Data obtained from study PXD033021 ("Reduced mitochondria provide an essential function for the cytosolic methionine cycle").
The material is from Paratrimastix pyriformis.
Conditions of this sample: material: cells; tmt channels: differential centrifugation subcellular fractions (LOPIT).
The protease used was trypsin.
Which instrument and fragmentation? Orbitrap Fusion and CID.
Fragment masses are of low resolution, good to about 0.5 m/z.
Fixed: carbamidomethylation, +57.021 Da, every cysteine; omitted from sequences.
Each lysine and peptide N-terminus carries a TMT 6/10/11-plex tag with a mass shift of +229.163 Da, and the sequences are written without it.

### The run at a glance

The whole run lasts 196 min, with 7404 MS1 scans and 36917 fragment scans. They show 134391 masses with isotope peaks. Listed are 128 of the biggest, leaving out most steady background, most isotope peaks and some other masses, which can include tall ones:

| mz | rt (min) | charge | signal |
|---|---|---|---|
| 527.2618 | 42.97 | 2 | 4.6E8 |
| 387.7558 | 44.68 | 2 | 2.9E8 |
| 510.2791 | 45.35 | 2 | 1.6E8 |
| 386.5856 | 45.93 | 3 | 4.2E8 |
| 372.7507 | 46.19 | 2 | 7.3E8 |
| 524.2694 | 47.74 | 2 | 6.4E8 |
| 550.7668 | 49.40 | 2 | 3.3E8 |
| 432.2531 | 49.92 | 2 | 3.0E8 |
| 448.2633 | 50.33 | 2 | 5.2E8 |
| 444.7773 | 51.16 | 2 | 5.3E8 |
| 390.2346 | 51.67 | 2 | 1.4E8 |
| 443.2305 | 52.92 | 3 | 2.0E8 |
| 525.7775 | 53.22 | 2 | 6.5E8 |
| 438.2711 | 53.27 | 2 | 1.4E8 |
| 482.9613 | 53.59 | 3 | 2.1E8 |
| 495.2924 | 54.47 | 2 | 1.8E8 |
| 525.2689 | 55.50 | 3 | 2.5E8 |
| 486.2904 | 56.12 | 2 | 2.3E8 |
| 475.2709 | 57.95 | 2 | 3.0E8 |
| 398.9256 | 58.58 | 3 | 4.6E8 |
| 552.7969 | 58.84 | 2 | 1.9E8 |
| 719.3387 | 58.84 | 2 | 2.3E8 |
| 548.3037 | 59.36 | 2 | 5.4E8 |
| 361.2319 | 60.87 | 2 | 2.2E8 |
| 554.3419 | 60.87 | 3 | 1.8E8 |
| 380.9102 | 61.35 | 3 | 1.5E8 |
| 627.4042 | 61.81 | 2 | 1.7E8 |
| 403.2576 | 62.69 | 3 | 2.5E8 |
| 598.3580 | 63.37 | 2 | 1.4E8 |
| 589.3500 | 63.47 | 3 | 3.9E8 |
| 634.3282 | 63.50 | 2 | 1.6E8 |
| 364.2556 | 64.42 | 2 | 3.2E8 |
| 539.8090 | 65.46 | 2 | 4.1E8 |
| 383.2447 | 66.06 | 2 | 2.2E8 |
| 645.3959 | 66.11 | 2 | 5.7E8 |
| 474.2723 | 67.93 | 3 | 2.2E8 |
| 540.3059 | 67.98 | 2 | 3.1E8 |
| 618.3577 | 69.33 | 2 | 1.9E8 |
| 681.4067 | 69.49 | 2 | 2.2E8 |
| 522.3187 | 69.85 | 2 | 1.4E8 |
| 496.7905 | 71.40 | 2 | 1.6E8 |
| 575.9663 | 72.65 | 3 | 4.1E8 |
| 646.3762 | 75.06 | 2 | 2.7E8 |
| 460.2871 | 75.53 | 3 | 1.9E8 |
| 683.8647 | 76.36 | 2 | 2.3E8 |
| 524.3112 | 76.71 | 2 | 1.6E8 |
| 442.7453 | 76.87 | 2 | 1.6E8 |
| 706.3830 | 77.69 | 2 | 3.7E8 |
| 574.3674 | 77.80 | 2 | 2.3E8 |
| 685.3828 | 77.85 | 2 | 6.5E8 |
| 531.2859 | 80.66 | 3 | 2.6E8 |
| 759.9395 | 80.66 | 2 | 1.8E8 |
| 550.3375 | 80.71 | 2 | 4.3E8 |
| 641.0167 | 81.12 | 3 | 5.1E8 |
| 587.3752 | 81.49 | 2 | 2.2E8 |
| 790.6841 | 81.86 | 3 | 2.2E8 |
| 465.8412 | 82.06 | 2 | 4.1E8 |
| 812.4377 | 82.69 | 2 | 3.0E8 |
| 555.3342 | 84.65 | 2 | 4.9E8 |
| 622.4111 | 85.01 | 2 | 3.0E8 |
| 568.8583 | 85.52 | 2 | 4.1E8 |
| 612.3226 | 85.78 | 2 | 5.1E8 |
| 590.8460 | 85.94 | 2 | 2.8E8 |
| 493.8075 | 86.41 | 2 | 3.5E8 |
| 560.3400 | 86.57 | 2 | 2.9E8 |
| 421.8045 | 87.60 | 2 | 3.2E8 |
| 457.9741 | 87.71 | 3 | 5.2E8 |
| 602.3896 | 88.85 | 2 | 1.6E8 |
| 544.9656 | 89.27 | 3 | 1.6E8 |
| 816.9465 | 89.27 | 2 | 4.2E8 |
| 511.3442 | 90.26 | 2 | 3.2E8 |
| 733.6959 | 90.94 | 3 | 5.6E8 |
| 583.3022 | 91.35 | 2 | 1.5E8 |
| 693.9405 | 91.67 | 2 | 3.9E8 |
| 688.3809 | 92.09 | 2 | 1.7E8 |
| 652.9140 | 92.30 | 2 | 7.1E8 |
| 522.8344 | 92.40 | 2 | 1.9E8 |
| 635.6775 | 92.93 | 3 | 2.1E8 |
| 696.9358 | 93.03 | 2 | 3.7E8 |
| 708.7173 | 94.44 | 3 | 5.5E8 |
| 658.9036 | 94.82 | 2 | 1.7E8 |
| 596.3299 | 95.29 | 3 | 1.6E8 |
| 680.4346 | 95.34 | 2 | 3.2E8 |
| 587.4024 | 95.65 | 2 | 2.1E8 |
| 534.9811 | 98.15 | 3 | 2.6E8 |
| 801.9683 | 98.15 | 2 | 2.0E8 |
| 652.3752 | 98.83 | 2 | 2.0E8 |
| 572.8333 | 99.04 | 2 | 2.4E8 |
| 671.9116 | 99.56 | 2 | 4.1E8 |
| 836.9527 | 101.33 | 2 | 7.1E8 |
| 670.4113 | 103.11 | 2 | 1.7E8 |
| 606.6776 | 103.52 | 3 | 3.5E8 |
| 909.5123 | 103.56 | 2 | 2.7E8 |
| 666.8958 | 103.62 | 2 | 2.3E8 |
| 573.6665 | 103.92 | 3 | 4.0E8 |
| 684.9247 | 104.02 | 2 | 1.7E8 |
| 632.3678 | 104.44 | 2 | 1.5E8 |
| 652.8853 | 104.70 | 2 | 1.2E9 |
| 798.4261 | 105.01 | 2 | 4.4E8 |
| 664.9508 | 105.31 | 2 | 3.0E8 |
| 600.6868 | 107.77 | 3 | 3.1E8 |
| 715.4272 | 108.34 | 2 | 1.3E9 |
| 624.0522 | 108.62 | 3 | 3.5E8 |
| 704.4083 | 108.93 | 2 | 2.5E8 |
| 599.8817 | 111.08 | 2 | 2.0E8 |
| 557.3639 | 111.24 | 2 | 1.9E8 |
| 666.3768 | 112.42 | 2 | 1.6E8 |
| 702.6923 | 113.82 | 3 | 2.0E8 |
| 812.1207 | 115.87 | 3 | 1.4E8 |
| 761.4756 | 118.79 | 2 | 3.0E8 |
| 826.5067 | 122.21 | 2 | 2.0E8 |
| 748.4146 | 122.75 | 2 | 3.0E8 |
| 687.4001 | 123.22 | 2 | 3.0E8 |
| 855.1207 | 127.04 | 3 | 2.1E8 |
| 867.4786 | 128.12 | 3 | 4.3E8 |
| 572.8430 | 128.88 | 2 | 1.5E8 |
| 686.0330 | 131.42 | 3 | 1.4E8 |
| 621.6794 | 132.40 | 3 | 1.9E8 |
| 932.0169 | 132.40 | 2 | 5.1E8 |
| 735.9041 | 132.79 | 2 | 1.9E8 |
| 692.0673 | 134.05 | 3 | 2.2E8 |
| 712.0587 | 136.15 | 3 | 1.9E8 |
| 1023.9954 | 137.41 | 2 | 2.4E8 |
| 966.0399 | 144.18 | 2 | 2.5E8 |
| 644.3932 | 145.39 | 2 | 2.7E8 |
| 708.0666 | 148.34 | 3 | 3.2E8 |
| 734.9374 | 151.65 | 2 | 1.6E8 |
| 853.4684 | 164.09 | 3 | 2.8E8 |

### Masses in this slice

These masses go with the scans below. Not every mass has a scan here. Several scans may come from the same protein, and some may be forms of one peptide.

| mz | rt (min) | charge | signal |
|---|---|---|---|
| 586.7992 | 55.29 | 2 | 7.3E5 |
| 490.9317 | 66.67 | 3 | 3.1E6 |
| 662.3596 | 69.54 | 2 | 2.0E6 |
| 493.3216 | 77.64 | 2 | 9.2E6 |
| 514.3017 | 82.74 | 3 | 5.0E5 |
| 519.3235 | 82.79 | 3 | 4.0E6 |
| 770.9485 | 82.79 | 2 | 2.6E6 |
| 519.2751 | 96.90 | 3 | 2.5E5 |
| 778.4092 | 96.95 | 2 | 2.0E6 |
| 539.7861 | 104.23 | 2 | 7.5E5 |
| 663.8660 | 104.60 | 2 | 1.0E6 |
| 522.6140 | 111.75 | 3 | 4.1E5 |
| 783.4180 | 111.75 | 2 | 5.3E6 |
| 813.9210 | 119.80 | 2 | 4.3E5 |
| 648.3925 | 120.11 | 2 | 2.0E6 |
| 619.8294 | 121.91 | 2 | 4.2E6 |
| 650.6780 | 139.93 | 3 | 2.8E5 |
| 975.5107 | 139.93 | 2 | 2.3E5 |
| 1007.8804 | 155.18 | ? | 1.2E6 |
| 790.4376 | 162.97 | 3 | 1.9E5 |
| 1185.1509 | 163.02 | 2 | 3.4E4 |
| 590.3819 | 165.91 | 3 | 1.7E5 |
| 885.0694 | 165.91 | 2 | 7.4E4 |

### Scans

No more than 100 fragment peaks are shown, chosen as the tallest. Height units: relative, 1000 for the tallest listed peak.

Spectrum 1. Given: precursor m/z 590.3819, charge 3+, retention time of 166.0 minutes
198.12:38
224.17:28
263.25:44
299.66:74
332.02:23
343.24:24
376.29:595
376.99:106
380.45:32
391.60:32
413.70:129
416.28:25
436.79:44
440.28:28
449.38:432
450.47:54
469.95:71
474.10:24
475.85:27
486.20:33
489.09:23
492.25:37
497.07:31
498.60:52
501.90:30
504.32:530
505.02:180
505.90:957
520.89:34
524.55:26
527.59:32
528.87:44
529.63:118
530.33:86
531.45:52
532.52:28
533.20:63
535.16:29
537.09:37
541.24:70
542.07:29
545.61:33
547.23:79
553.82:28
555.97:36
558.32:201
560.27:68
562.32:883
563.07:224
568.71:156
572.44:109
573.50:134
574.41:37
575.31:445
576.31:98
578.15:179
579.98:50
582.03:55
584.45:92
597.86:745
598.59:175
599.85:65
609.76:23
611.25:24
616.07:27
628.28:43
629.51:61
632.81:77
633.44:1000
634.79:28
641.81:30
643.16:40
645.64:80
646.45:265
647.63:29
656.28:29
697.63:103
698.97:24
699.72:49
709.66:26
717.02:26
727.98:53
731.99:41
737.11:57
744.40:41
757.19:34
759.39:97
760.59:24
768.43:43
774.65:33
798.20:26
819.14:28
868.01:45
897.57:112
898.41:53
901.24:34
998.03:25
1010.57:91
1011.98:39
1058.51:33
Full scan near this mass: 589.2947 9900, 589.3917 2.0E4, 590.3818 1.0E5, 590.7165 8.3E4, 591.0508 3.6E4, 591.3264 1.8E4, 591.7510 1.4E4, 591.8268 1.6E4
Suggested sequence: LLEGALALLAAQK (99%)
Labelled peaks:
mz,ion
376.29,y1 +K
504.32,y2 +Q
575.31,y3 +A
646.45,y4 +A
759.39,y5 +L
436.79,y6++ +L
528.87,y8++ +LA
343.24,b1 +L
413.70,b6++
897.57,b7 +A
449.38,b7++
1010.57,b8 +L
505.90,b8++
562.32,b9++ +L
597.86,b10++ +A
633.44,b11++ +A
697.63,b12++ +Q
558.32,y3-NH3
576.31,y3 isotope
647.63,y4 isotope
760.59,y5 isotope
898.41,b7 isotope

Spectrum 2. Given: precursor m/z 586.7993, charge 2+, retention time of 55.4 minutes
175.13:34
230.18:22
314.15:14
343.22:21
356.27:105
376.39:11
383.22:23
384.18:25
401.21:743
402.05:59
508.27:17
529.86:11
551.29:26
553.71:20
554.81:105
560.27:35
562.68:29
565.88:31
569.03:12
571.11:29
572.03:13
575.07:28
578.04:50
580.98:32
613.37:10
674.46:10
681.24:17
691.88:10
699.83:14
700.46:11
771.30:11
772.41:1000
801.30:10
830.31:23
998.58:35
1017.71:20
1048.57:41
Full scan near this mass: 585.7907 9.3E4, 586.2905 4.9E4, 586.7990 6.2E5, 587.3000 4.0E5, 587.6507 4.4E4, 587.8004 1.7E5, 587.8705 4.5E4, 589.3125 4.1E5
Suggested sequence: LGCPDPER (65%)
Labelled peaks:
mz,ion
175.13,y1 +R
401.21,y3 +PE
830.31,y7
343.22,b1 +L
560.27,b3 +GC
772.41,b5 +PD
998.58,b7 +PE
384.18,y3-NH3
578.04,p-H2O++
402.05,y3 isotope

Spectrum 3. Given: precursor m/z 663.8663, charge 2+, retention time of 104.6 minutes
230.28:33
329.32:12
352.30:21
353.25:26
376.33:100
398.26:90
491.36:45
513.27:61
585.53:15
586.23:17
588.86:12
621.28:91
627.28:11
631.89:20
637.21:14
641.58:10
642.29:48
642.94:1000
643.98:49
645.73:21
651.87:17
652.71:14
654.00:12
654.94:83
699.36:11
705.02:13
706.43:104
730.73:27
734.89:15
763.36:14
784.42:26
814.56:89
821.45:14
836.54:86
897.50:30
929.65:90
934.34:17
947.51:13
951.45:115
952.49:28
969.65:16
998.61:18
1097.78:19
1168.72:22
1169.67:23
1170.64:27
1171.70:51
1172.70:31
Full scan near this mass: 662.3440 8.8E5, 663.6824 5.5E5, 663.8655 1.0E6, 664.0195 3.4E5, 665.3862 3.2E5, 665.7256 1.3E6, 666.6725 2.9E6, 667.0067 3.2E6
Suggested sequence: YLDYLPTGR (65%)
Labelled peaks:
mz,ion
706.43,y6
621.28,b3 +YLD
784.42,b4 +Y
897.50,b5 +L
654.94,p-H2O++

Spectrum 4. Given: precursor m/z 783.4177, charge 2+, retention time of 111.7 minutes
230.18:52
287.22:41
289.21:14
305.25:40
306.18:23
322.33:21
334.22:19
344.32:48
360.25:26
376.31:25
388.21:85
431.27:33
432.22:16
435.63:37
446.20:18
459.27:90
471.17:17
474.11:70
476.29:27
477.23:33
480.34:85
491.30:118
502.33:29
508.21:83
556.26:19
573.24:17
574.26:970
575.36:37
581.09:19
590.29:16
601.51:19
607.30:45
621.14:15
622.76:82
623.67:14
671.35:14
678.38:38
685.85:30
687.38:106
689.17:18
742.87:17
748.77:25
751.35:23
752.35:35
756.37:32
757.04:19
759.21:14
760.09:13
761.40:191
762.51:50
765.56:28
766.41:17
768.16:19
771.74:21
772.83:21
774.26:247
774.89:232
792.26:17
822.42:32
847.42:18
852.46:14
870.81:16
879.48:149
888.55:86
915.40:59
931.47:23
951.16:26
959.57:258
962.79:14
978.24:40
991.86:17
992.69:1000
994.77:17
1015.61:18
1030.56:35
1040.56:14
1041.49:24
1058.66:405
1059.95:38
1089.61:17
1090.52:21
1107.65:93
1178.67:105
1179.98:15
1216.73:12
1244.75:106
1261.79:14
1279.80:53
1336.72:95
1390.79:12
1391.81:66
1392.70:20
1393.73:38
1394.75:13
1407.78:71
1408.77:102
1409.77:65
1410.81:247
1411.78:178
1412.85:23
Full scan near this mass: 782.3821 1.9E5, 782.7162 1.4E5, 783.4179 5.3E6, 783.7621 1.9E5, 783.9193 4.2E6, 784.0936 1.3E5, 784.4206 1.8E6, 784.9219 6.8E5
Suggested sequence: GTADISNAVWFR (99%)
Labelled peaks:
mz,ion
322.33,y2 +FR
508.21,y3 +W
607.30,y4 +V
678.38,y5 +A
879.48,y7 +SN
992.69,y8 +I
1107.65,y9 +D
1178.67,y10 +A
1279.80,y11 +T
287.22,b1 +G
388.21,b2 +T
459.27,b3 +A
574.26,b4 +D
687.38,b5 +I
888.55,b7 +SN
959.57,b8 +A
1058.66,b9 +V
1244.75,b10 +W
1391.81,b11 +F
305.25,y2-NH3
491.30,y3-NH3
1090.52,y9-NH3
756.37,b6-H2O
1041.49,b9-NH3
360.25,a2
575.36,b4 isotope
1392.70,b11 isotope

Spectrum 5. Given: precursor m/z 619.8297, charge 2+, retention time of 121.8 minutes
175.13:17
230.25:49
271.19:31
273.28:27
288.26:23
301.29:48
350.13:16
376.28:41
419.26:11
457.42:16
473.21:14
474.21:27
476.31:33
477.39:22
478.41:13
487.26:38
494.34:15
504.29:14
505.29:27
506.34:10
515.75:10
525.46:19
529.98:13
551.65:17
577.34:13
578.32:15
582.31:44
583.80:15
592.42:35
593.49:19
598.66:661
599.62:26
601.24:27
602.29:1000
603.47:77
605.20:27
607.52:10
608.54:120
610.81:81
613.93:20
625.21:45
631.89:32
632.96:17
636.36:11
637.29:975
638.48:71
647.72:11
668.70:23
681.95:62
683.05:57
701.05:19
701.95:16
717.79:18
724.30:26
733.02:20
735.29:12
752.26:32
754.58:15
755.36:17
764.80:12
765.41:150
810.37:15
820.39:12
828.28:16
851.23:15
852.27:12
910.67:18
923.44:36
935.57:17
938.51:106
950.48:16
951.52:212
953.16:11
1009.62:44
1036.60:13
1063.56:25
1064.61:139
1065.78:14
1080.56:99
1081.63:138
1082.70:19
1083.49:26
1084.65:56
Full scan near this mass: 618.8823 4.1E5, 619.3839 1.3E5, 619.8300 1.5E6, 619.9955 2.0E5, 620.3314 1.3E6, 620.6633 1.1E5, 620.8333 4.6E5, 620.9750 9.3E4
Suggested sequence: AWDYWLR (99%)
Labelled peaks:
mz,ion
288.26,y2 +LR
474.21,y3 +W
637.29,y4 +Y
938.51,y6 +WD
301.29,b1 +A
487.26,b2 +W
602.29,b3 +D
765.41,b4 +Y
951.52,b5 +W
1064.61,b6 +L
271.19,y2-NH3
273.28,a1
610.81,p-H2O++
603.47,b3 isotope
638.48,y4 isotope
1065.78,b6 isotope

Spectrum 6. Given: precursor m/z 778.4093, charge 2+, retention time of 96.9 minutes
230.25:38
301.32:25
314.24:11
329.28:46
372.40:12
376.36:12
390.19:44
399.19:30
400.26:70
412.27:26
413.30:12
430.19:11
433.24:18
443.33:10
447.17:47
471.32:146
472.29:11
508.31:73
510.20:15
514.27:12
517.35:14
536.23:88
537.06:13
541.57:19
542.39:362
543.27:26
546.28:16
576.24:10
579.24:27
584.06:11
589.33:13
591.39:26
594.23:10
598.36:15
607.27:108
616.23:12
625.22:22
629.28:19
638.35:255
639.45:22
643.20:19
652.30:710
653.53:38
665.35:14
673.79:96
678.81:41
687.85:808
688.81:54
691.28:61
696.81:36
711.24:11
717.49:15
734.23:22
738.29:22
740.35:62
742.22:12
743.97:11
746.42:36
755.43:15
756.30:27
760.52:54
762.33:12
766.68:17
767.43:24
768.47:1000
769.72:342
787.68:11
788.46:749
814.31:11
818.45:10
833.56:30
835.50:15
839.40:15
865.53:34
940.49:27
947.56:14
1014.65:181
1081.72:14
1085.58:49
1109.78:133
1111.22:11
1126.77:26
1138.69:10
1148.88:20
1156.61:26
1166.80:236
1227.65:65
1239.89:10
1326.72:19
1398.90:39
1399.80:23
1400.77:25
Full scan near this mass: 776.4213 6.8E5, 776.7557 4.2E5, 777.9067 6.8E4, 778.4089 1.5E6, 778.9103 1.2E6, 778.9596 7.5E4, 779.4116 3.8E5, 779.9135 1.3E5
Suggested sequence: VAAAPEPPFGHAY (99%)
Labelled peaks:
mz,ion
390.19,y3 +HAY
447.17,y4 +G
691.28,y6 +PF
788.46,y7 +P
1014.65,y9 +PE
1085.58,y10 +A
1156.61,y11 +A
1227.65,y12 +A
329.28,b1 +V
400.26,b2 +A
471.32,b3 +A
542.39,b4 +A
639.45,b5 +P
768.47,b6 +E
865.53,b7 +P
1109.78,b9 +PF
1166.80,b10 +G
652.30,b11++ +H
687.85,b12++ +A
301.32,a1
769.72,p-H2O++
472.29,b3 isotope

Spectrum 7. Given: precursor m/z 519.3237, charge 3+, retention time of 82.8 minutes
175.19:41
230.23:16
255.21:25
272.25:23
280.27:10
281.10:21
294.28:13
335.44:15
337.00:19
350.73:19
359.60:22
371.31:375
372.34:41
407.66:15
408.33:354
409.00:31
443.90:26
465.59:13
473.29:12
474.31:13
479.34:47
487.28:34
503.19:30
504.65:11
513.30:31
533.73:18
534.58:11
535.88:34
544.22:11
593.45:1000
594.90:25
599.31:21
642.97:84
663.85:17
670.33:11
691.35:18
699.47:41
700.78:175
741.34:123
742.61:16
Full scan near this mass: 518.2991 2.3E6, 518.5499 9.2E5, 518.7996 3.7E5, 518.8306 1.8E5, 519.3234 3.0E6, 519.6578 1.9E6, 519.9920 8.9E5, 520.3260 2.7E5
Suggested sequence: KLDAALDVPR (99%)
Labelled peaks:
mz,ion
175.19,y1 +R
272.25,y2 +P
371.31,y3 +V
599.31,y5 +LD
741.34,y7 +AA
700.78,b2 +KL
408.33,b3++ +D
443.90,b4++ +A
479.34,b5++ +A
535.88,b6++ +L
593.45,b7++ +D
642.97,b8++ +V
255.21,y2-NH3
372.34,y3 isotope

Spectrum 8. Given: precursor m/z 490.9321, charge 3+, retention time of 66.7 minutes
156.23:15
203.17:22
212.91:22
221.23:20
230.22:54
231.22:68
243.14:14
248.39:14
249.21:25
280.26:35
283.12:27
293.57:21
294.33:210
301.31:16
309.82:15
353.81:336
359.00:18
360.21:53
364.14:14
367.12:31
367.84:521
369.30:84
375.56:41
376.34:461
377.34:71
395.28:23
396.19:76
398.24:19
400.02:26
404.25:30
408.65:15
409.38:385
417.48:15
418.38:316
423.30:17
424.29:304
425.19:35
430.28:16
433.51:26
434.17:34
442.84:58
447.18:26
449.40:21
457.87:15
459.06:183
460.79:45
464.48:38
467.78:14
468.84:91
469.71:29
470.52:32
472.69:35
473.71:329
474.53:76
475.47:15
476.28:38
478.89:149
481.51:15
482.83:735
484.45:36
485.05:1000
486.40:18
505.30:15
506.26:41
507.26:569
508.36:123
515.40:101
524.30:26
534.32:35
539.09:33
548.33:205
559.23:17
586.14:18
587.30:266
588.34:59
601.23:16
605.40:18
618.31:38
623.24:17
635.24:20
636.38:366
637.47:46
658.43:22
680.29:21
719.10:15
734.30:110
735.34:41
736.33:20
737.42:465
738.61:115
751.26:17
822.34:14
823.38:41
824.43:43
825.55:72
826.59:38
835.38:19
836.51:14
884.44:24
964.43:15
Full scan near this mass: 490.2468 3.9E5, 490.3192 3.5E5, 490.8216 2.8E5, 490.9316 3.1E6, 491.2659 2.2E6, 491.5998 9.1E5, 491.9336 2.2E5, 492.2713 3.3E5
Suggested sequence: GHYFTEMK (99%)
Labelled peaks:
mz,ion
376.34,y1 +K
507.26,y2 +M
636.38,y3 +E
737.42,y4 +T
369.30,y4++
884.44,y5 +F
442.84,y5++
524.30,y6++ +Y
424.29,b2 +GH
587.30,b3 +Y
294.33,b3++
734.30,b4 +F
367.84,b4++
418.38,b5++ +T
482.83,b6++ +E
548.33,b7++ +M
515.40,y6-H2O++
409.38,b5-H2O++
473.71,b6-H2O++
485.05,p-H2O+++
377.34,y1 isotope
425.19,b2 isotope
508.36,y2 isotope
588.34,b3 isotope
637.47,y3 isotope
735.34,b4 isotope
738.61,y4 isotope

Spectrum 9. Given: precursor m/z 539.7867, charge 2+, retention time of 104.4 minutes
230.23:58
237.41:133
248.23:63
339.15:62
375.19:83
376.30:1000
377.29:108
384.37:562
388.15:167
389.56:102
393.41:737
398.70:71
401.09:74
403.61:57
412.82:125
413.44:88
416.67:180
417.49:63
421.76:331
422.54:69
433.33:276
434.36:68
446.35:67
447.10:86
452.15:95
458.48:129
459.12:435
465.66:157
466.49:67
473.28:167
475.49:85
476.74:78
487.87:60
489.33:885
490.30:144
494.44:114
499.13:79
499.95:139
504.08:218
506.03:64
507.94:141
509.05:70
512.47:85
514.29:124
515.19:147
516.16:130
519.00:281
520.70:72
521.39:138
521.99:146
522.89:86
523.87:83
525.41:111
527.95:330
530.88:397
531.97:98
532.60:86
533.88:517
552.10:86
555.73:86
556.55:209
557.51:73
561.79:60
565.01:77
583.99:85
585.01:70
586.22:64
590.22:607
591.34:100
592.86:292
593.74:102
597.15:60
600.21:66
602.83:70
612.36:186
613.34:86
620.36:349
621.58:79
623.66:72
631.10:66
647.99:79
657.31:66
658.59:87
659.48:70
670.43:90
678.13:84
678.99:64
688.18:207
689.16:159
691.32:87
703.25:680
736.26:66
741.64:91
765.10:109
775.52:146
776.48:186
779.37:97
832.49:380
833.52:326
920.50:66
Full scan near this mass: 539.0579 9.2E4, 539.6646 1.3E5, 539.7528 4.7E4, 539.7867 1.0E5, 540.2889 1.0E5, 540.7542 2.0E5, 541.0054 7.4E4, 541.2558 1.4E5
Suggested sequence: no confident match

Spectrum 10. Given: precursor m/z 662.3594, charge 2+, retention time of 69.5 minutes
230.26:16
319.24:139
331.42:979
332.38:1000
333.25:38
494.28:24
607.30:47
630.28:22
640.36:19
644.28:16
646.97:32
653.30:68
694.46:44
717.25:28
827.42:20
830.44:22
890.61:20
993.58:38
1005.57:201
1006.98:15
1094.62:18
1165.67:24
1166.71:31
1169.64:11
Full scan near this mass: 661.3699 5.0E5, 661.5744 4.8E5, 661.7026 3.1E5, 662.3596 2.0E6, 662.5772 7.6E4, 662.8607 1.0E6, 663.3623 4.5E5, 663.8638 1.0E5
Suggested sequence: TYISPVDGSR (99%)
Labelled peaks:
mz,ion
319.24,y3 +GSR
630.28,y6 +PVD
717.25,y7 +S
830.44,y8 +I
993.58,y9 +Y
331.42,b1 +T
494.28,b2 +Y
607.30,b3 +I
694.46,b4 +S
890.61,b6 +PV
1005.57,b7 +D
653.30,p-H2O++

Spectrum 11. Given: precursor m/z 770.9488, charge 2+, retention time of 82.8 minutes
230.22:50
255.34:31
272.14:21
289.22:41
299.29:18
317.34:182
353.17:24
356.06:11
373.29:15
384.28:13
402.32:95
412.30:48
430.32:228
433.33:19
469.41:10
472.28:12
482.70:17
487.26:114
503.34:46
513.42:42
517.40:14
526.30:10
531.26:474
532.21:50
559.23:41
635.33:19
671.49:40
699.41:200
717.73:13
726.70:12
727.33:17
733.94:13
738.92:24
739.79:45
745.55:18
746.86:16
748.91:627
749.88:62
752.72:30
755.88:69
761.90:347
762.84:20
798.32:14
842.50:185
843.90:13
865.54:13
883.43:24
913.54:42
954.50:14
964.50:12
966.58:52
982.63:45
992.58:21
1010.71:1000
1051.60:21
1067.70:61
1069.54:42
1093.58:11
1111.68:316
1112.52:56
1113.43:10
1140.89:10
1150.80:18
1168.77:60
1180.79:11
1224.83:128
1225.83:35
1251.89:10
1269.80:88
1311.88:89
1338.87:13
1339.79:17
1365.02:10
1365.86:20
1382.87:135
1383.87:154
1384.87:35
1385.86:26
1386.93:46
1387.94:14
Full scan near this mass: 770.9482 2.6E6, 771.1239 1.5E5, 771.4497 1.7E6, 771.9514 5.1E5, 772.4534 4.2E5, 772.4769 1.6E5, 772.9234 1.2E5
Suggested sequence: SITPAPSVSVTPR (99%)
Labelled peaks:
mz,ion
272.14,y2 +PR
559.23,y5 +SVT
842.50,y8 +PSV
913.54,y9 +A
1010.71,y10 +P
1111.68,y11 +T
1224.83,y12 +I
317.34,b1 +S
430.32,b2 +I
531.26,b3 +T
699.41,b5 +PA
883.43,b7 +PS
982.63,b8 +V
1069.54,b9 +S
1168.77,b10 +V
1269.80,b11 +T
255.34,y2-NH3
992.58,y10-H2O
412.30,b2-H2O
513.42,b3-H2O
1051.60,b9-H2O
289.22,a1
402.32,a2
503.34,a3
671.49,a5
761.90,p-H2O++
532.21,b3 isotope
1112.52,y11 isotope
1225.83,y12 isotope

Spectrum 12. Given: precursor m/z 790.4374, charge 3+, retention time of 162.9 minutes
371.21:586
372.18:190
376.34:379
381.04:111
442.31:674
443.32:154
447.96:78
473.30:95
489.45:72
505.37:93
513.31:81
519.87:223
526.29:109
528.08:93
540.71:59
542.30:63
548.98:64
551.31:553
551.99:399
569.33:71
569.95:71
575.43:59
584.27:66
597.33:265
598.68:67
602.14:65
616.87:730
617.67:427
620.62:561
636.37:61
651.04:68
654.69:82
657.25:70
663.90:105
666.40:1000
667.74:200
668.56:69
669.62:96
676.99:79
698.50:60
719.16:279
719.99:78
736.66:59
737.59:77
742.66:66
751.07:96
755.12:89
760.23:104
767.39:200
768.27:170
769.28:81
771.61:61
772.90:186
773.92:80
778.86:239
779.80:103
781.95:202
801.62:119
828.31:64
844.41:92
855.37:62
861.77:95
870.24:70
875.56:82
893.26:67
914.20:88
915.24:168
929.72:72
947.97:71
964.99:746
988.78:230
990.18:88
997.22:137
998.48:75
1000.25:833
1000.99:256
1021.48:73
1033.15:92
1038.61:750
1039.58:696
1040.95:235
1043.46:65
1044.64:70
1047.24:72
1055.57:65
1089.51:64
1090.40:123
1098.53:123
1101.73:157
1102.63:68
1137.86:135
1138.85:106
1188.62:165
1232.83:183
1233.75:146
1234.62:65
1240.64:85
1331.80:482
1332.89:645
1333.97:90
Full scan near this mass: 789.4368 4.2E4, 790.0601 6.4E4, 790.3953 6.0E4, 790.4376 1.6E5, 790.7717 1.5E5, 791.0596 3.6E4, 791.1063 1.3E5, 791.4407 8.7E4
Suggested sequence: AATSSLLDLMVPLDEAAAPVR (99%)
Labelled peaks:
mz,ion
371.21,y3 +PVR
442.31,y4 +A
513.31,y5 +A
584.27,y6 +A
1038.61,y10
519.87,y10++
569.33,y11++ +V
473.30,b3 +AAT
1101.73,b9
1232.83,b10 +M
616.87,b10++
1331.80,b11 +V
666.40,b11++
771.61,b13++ +PL
964.99,b17++
1000.25,b18++ +A
372.18,y3 isotope
443.32,y4 isotope
1102.63,b9 isotope
1233.75,b10 isotope

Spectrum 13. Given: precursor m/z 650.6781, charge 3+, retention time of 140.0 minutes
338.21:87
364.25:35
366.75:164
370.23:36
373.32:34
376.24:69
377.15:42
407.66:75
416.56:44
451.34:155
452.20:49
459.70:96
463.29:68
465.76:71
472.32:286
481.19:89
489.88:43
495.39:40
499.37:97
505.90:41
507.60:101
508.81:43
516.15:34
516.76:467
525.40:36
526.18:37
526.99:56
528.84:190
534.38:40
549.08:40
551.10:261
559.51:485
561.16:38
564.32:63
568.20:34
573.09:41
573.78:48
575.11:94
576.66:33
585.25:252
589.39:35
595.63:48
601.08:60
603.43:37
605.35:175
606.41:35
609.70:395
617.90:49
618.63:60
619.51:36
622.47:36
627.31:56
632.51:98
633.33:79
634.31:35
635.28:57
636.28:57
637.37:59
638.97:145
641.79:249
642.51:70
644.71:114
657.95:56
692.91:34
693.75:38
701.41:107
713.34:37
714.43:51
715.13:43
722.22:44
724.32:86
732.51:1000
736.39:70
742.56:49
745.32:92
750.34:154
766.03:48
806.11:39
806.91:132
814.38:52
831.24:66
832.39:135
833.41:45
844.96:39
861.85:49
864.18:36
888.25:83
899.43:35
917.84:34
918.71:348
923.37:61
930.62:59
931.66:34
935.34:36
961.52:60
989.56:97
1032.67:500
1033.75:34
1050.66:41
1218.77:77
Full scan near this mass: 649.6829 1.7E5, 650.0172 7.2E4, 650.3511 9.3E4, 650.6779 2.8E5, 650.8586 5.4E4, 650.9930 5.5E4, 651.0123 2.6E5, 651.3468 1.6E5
Suggested sequence: DDLTASEAWPALLYR (99%)
Labelled peaks:
mz,ion
338.21,y2 +YR
451.34,y3 +L
564.32,y4 +L
732.51,y6 +PA
366.75,y6++
918.71,y7 +W
459.70,y7++
989.56,y8 +A
559.51,y9++ +E
638.97,y11++ +AS
745.32,b5
832.39,b6 +S
961.52,b7 +E
481.19,b7++
1032.67,b8 +A
516.76,b8++
1218.77,b9 +W
609.70,b9++
750.34,b12++ +PAL
806.91,b13++ +L
551.10,y9-H2O++
472.32,b7-H2O++
644.71,p-H2O+++
452.20,y3 isotope
833.41,b6 isotope
1033.75,b8 isotope

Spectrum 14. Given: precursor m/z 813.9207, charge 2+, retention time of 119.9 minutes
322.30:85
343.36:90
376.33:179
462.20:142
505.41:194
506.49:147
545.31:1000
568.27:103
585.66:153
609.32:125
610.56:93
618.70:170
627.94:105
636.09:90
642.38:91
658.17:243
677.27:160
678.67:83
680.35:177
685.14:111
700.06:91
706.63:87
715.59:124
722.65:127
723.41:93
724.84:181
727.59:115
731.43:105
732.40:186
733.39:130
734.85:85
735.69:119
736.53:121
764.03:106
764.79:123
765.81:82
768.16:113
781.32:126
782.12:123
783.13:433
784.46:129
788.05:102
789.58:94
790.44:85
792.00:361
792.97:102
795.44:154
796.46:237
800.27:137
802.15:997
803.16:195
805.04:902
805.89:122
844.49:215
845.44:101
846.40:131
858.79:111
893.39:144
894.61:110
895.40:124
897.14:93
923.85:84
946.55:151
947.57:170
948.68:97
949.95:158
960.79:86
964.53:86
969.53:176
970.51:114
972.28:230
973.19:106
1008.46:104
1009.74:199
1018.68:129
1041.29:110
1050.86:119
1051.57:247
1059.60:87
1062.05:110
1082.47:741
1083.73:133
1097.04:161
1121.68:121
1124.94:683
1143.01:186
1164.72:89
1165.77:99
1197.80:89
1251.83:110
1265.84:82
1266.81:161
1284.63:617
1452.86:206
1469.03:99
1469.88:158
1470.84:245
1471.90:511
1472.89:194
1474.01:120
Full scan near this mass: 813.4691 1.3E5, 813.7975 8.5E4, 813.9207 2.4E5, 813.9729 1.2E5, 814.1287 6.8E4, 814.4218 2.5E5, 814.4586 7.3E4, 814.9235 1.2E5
Suggested sequence: ISDLWQSYTER (99%)
Labelled peaks:
mz,ion
568.27,y4
783.13,y6 +QS
969.53,y7 +W
1082.47,y8 +L
1284.63,y10 +SD
343.36,b1 +I
545.31,b3 +SD
844.49,b5 +LW
1059.60,b7 +QS
1452.86,b10 +YTE
805.04,p-H2O++
845.44,b5 isotope
970.51,y7 isotope

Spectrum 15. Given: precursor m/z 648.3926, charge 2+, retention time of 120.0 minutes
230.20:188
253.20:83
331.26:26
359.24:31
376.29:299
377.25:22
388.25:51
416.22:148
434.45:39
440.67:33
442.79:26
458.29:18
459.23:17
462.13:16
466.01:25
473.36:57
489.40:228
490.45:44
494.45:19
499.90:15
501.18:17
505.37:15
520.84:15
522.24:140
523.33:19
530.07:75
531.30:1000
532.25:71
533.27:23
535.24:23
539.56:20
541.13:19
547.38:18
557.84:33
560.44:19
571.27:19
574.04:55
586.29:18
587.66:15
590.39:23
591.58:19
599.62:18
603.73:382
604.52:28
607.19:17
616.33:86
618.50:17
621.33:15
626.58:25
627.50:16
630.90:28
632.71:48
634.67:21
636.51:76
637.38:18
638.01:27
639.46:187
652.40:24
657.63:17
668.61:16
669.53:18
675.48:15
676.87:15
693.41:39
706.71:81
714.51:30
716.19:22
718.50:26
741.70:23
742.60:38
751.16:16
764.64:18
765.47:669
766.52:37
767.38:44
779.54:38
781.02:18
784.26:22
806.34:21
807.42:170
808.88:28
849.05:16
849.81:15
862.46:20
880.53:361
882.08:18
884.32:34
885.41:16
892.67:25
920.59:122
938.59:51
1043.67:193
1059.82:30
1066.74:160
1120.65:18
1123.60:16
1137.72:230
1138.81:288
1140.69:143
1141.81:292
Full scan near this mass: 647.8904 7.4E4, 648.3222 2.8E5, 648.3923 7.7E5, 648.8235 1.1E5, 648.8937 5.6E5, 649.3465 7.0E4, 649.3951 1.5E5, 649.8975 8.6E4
Suggested sequence: EMLGFLK (99%)
Labelled peaks:
mz,ion
376.29,y1 +K
489.40,y2 +L
636.51,y3 +F
693.41,y4 +G
359.24,b1 +E
807.42,b5
920.59,b6 +L
331.26,a1
639.46,p-H2O++
377.25,y1 isotope
490.45,y2 isotope
637.38,y3 isotope

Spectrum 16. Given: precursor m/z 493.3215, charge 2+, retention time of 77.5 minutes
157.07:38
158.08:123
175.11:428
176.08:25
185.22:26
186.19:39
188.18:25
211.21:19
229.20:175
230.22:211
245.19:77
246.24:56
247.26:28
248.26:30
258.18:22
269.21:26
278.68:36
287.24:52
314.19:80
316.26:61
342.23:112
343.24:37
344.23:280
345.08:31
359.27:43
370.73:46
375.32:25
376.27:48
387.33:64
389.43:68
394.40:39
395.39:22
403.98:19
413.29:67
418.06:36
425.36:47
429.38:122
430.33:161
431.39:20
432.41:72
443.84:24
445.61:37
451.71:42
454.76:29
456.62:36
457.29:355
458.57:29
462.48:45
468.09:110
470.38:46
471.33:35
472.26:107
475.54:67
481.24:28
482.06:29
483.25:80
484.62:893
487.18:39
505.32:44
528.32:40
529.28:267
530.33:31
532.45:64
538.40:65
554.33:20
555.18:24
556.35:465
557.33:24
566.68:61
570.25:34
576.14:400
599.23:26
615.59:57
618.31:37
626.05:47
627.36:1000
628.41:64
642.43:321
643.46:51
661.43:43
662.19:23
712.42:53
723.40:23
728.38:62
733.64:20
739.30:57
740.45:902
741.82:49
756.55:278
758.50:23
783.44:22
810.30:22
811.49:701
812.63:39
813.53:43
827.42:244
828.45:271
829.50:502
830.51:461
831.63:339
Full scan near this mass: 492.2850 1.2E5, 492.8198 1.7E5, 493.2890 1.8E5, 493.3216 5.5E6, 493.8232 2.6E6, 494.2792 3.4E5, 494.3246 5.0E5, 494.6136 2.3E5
Suggested sequence: NLVALAR (99%)
Labelled peaks:
mz,ion
175.11,y1 +R
359.27,y3 +LA
430.33,y4 +A
529.28,y5 +V
642.43,y6 +L
344.23,b1 +N
457.29,b2 +L
556.35,b3 +V
627.36,b4 +A
740.45,b5 +L
811.49,b6 +A
157.07,y1-H2O
158.08,y1-NH3
229.20,y2-NH3
342.23,y3-NH3
538.40,b3-H2O
723.40,b5-NH3
316.26,a1
429.38,a2
528.32,a3
484.62,p-H2O++
431.39,y4 isotope
530.33,y5 isotope
557.33,b3 isotope
628.41,b4 isotope
643.46,y6 isotope
812.63,b6 isotope

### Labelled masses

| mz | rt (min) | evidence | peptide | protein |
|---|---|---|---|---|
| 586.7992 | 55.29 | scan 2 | LGCPDPER (uncertain) | Ribosome-binding protein 1 (A0ABQ8UE16), if the peptide is right |
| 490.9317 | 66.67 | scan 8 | GHYFTEMK | DNA-directed RNA polymerase (A0ABQ8U6H2) |
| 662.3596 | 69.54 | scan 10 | TYISPVDGSR | GntP family permease (A0ABQ8U6Y8) |
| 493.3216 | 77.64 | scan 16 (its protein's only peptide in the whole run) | NLVALAR | Bifunctional protein FolD (A0ABQ8UQM9) (rests on one peptide) |
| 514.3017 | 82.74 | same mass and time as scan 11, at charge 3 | SITPAPSVSVTPR | GntP family permease (A0ABQ8U6Y8) |
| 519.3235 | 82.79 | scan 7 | KLDAALDVPR | Ubiquitin carboxyl-terminal hydrolase (A0ABQ8UTS0) |
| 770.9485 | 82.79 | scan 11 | SITPAPSVSVTPR | GntP family permease (A0ABQ8U6Y8) |
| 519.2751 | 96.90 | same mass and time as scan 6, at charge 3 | VAAAPEPPFGHAY | Ubiquitin carboxyl-terminal hydrolase (A0ABQ8UTS0) |
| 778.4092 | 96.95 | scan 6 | VAAAPEPPFGHAY | Ubiquitin carboxyl-terminal hydrolase (A0ABQ8UTS0) |
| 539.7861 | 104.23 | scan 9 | not assigned | - |
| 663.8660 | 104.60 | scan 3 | YLDYLPTGR (uncertain) | DNA double-strand break repair Rad50 ATPase (A0ABQ8UIM0), if the peptide is right |
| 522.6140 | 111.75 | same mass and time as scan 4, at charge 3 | GTADISNAVWFR | DNA-directed RNA polymerase (A0ABQ8U6H2) |
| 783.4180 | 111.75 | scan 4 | GTADISNAVWFR | DNA-directed RNA polymerase (A0ABQ8U6H2) |
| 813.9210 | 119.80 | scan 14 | ISDLWQSYTER | Ribosome-binding protein 1 (A0ABQ8UE16) |
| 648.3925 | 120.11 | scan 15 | EMLGFLK | DNA double-strand break repair Rad50 ATPase (A0ABQ8UIM0) |
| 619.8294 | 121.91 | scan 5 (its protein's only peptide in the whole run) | AWDYWLR | EGF-like domain-containing protein (A0ABQ8ULK1) (rests on one peptide) |
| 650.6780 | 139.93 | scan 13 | DDLTASEAWPALLYR | Ribosome-binding protein 1 (A0ABQ8UE16) |
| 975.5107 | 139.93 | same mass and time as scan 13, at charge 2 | DDLTASEAWPALLYR | Ribosome-binding protein 1 (A0ABQ8UE16) |
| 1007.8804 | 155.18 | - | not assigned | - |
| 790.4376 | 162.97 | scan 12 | AATSSLLDLMVPLDEAAAPVR | DNA double-strand break repair Rad50 ATPase (A0ABQ8UIM0) |
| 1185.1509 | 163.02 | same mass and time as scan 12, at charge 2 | AATSSLLDLMVPLDEAAAPVR | DNA double-strand break repair Rad50 ATPase (A0ABQ8UIM0) |
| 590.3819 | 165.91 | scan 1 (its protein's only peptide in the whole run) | LLEGALALLAAQK | Uncharacterized protein (A0ABQ8US25) (rests on one peptide) |
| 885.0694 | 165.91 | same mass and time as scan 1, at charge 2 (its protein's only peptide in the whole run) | LLEGALALLAAQK | Uncharacterized protein (A0ABQ8US25) (rests on one peptide) |

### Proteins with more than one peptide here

- Scans 4 and 8: 2 peptides of DNA-directed RNA polymerase (PAPYR_13496, A0ABQ8U6H2). These scans cover residues 59-70 and 129-136 of its 151 residues.
- Scans 6 and 7: 2 peptides of Ubiquitin carboxyl-terminal hydrolase (PAPYR_1469, A0ABQ8UTS0). These scans cover residues 617-626 and 830-842 of its 849 residues.
- Scans 10 and 11: 2 peptides of GntP family permease (PAPYR_10016, A0ABQ8U6Y8). These scans cover residues 205-214 and 239-251 of its 515 residues.
- Scans 12 and 15: 2 peptides of DNA double-strand break repair Rad50 ATPase (PAPYR_7345, A0ABQ8UIM0). These scans cover residues 5711-5717 and 5835-5855 of its 7794 residues. Scan 3 may belong here too.
- Scans 13 and 14: 2 peptides of Ribosome-binding protein 1 (PAPYR_9433, A0ABQ8UE16). These scans cover residues 1273-1283 and 1429-1443 of its 2342 residues. Scan 2 may belong here too.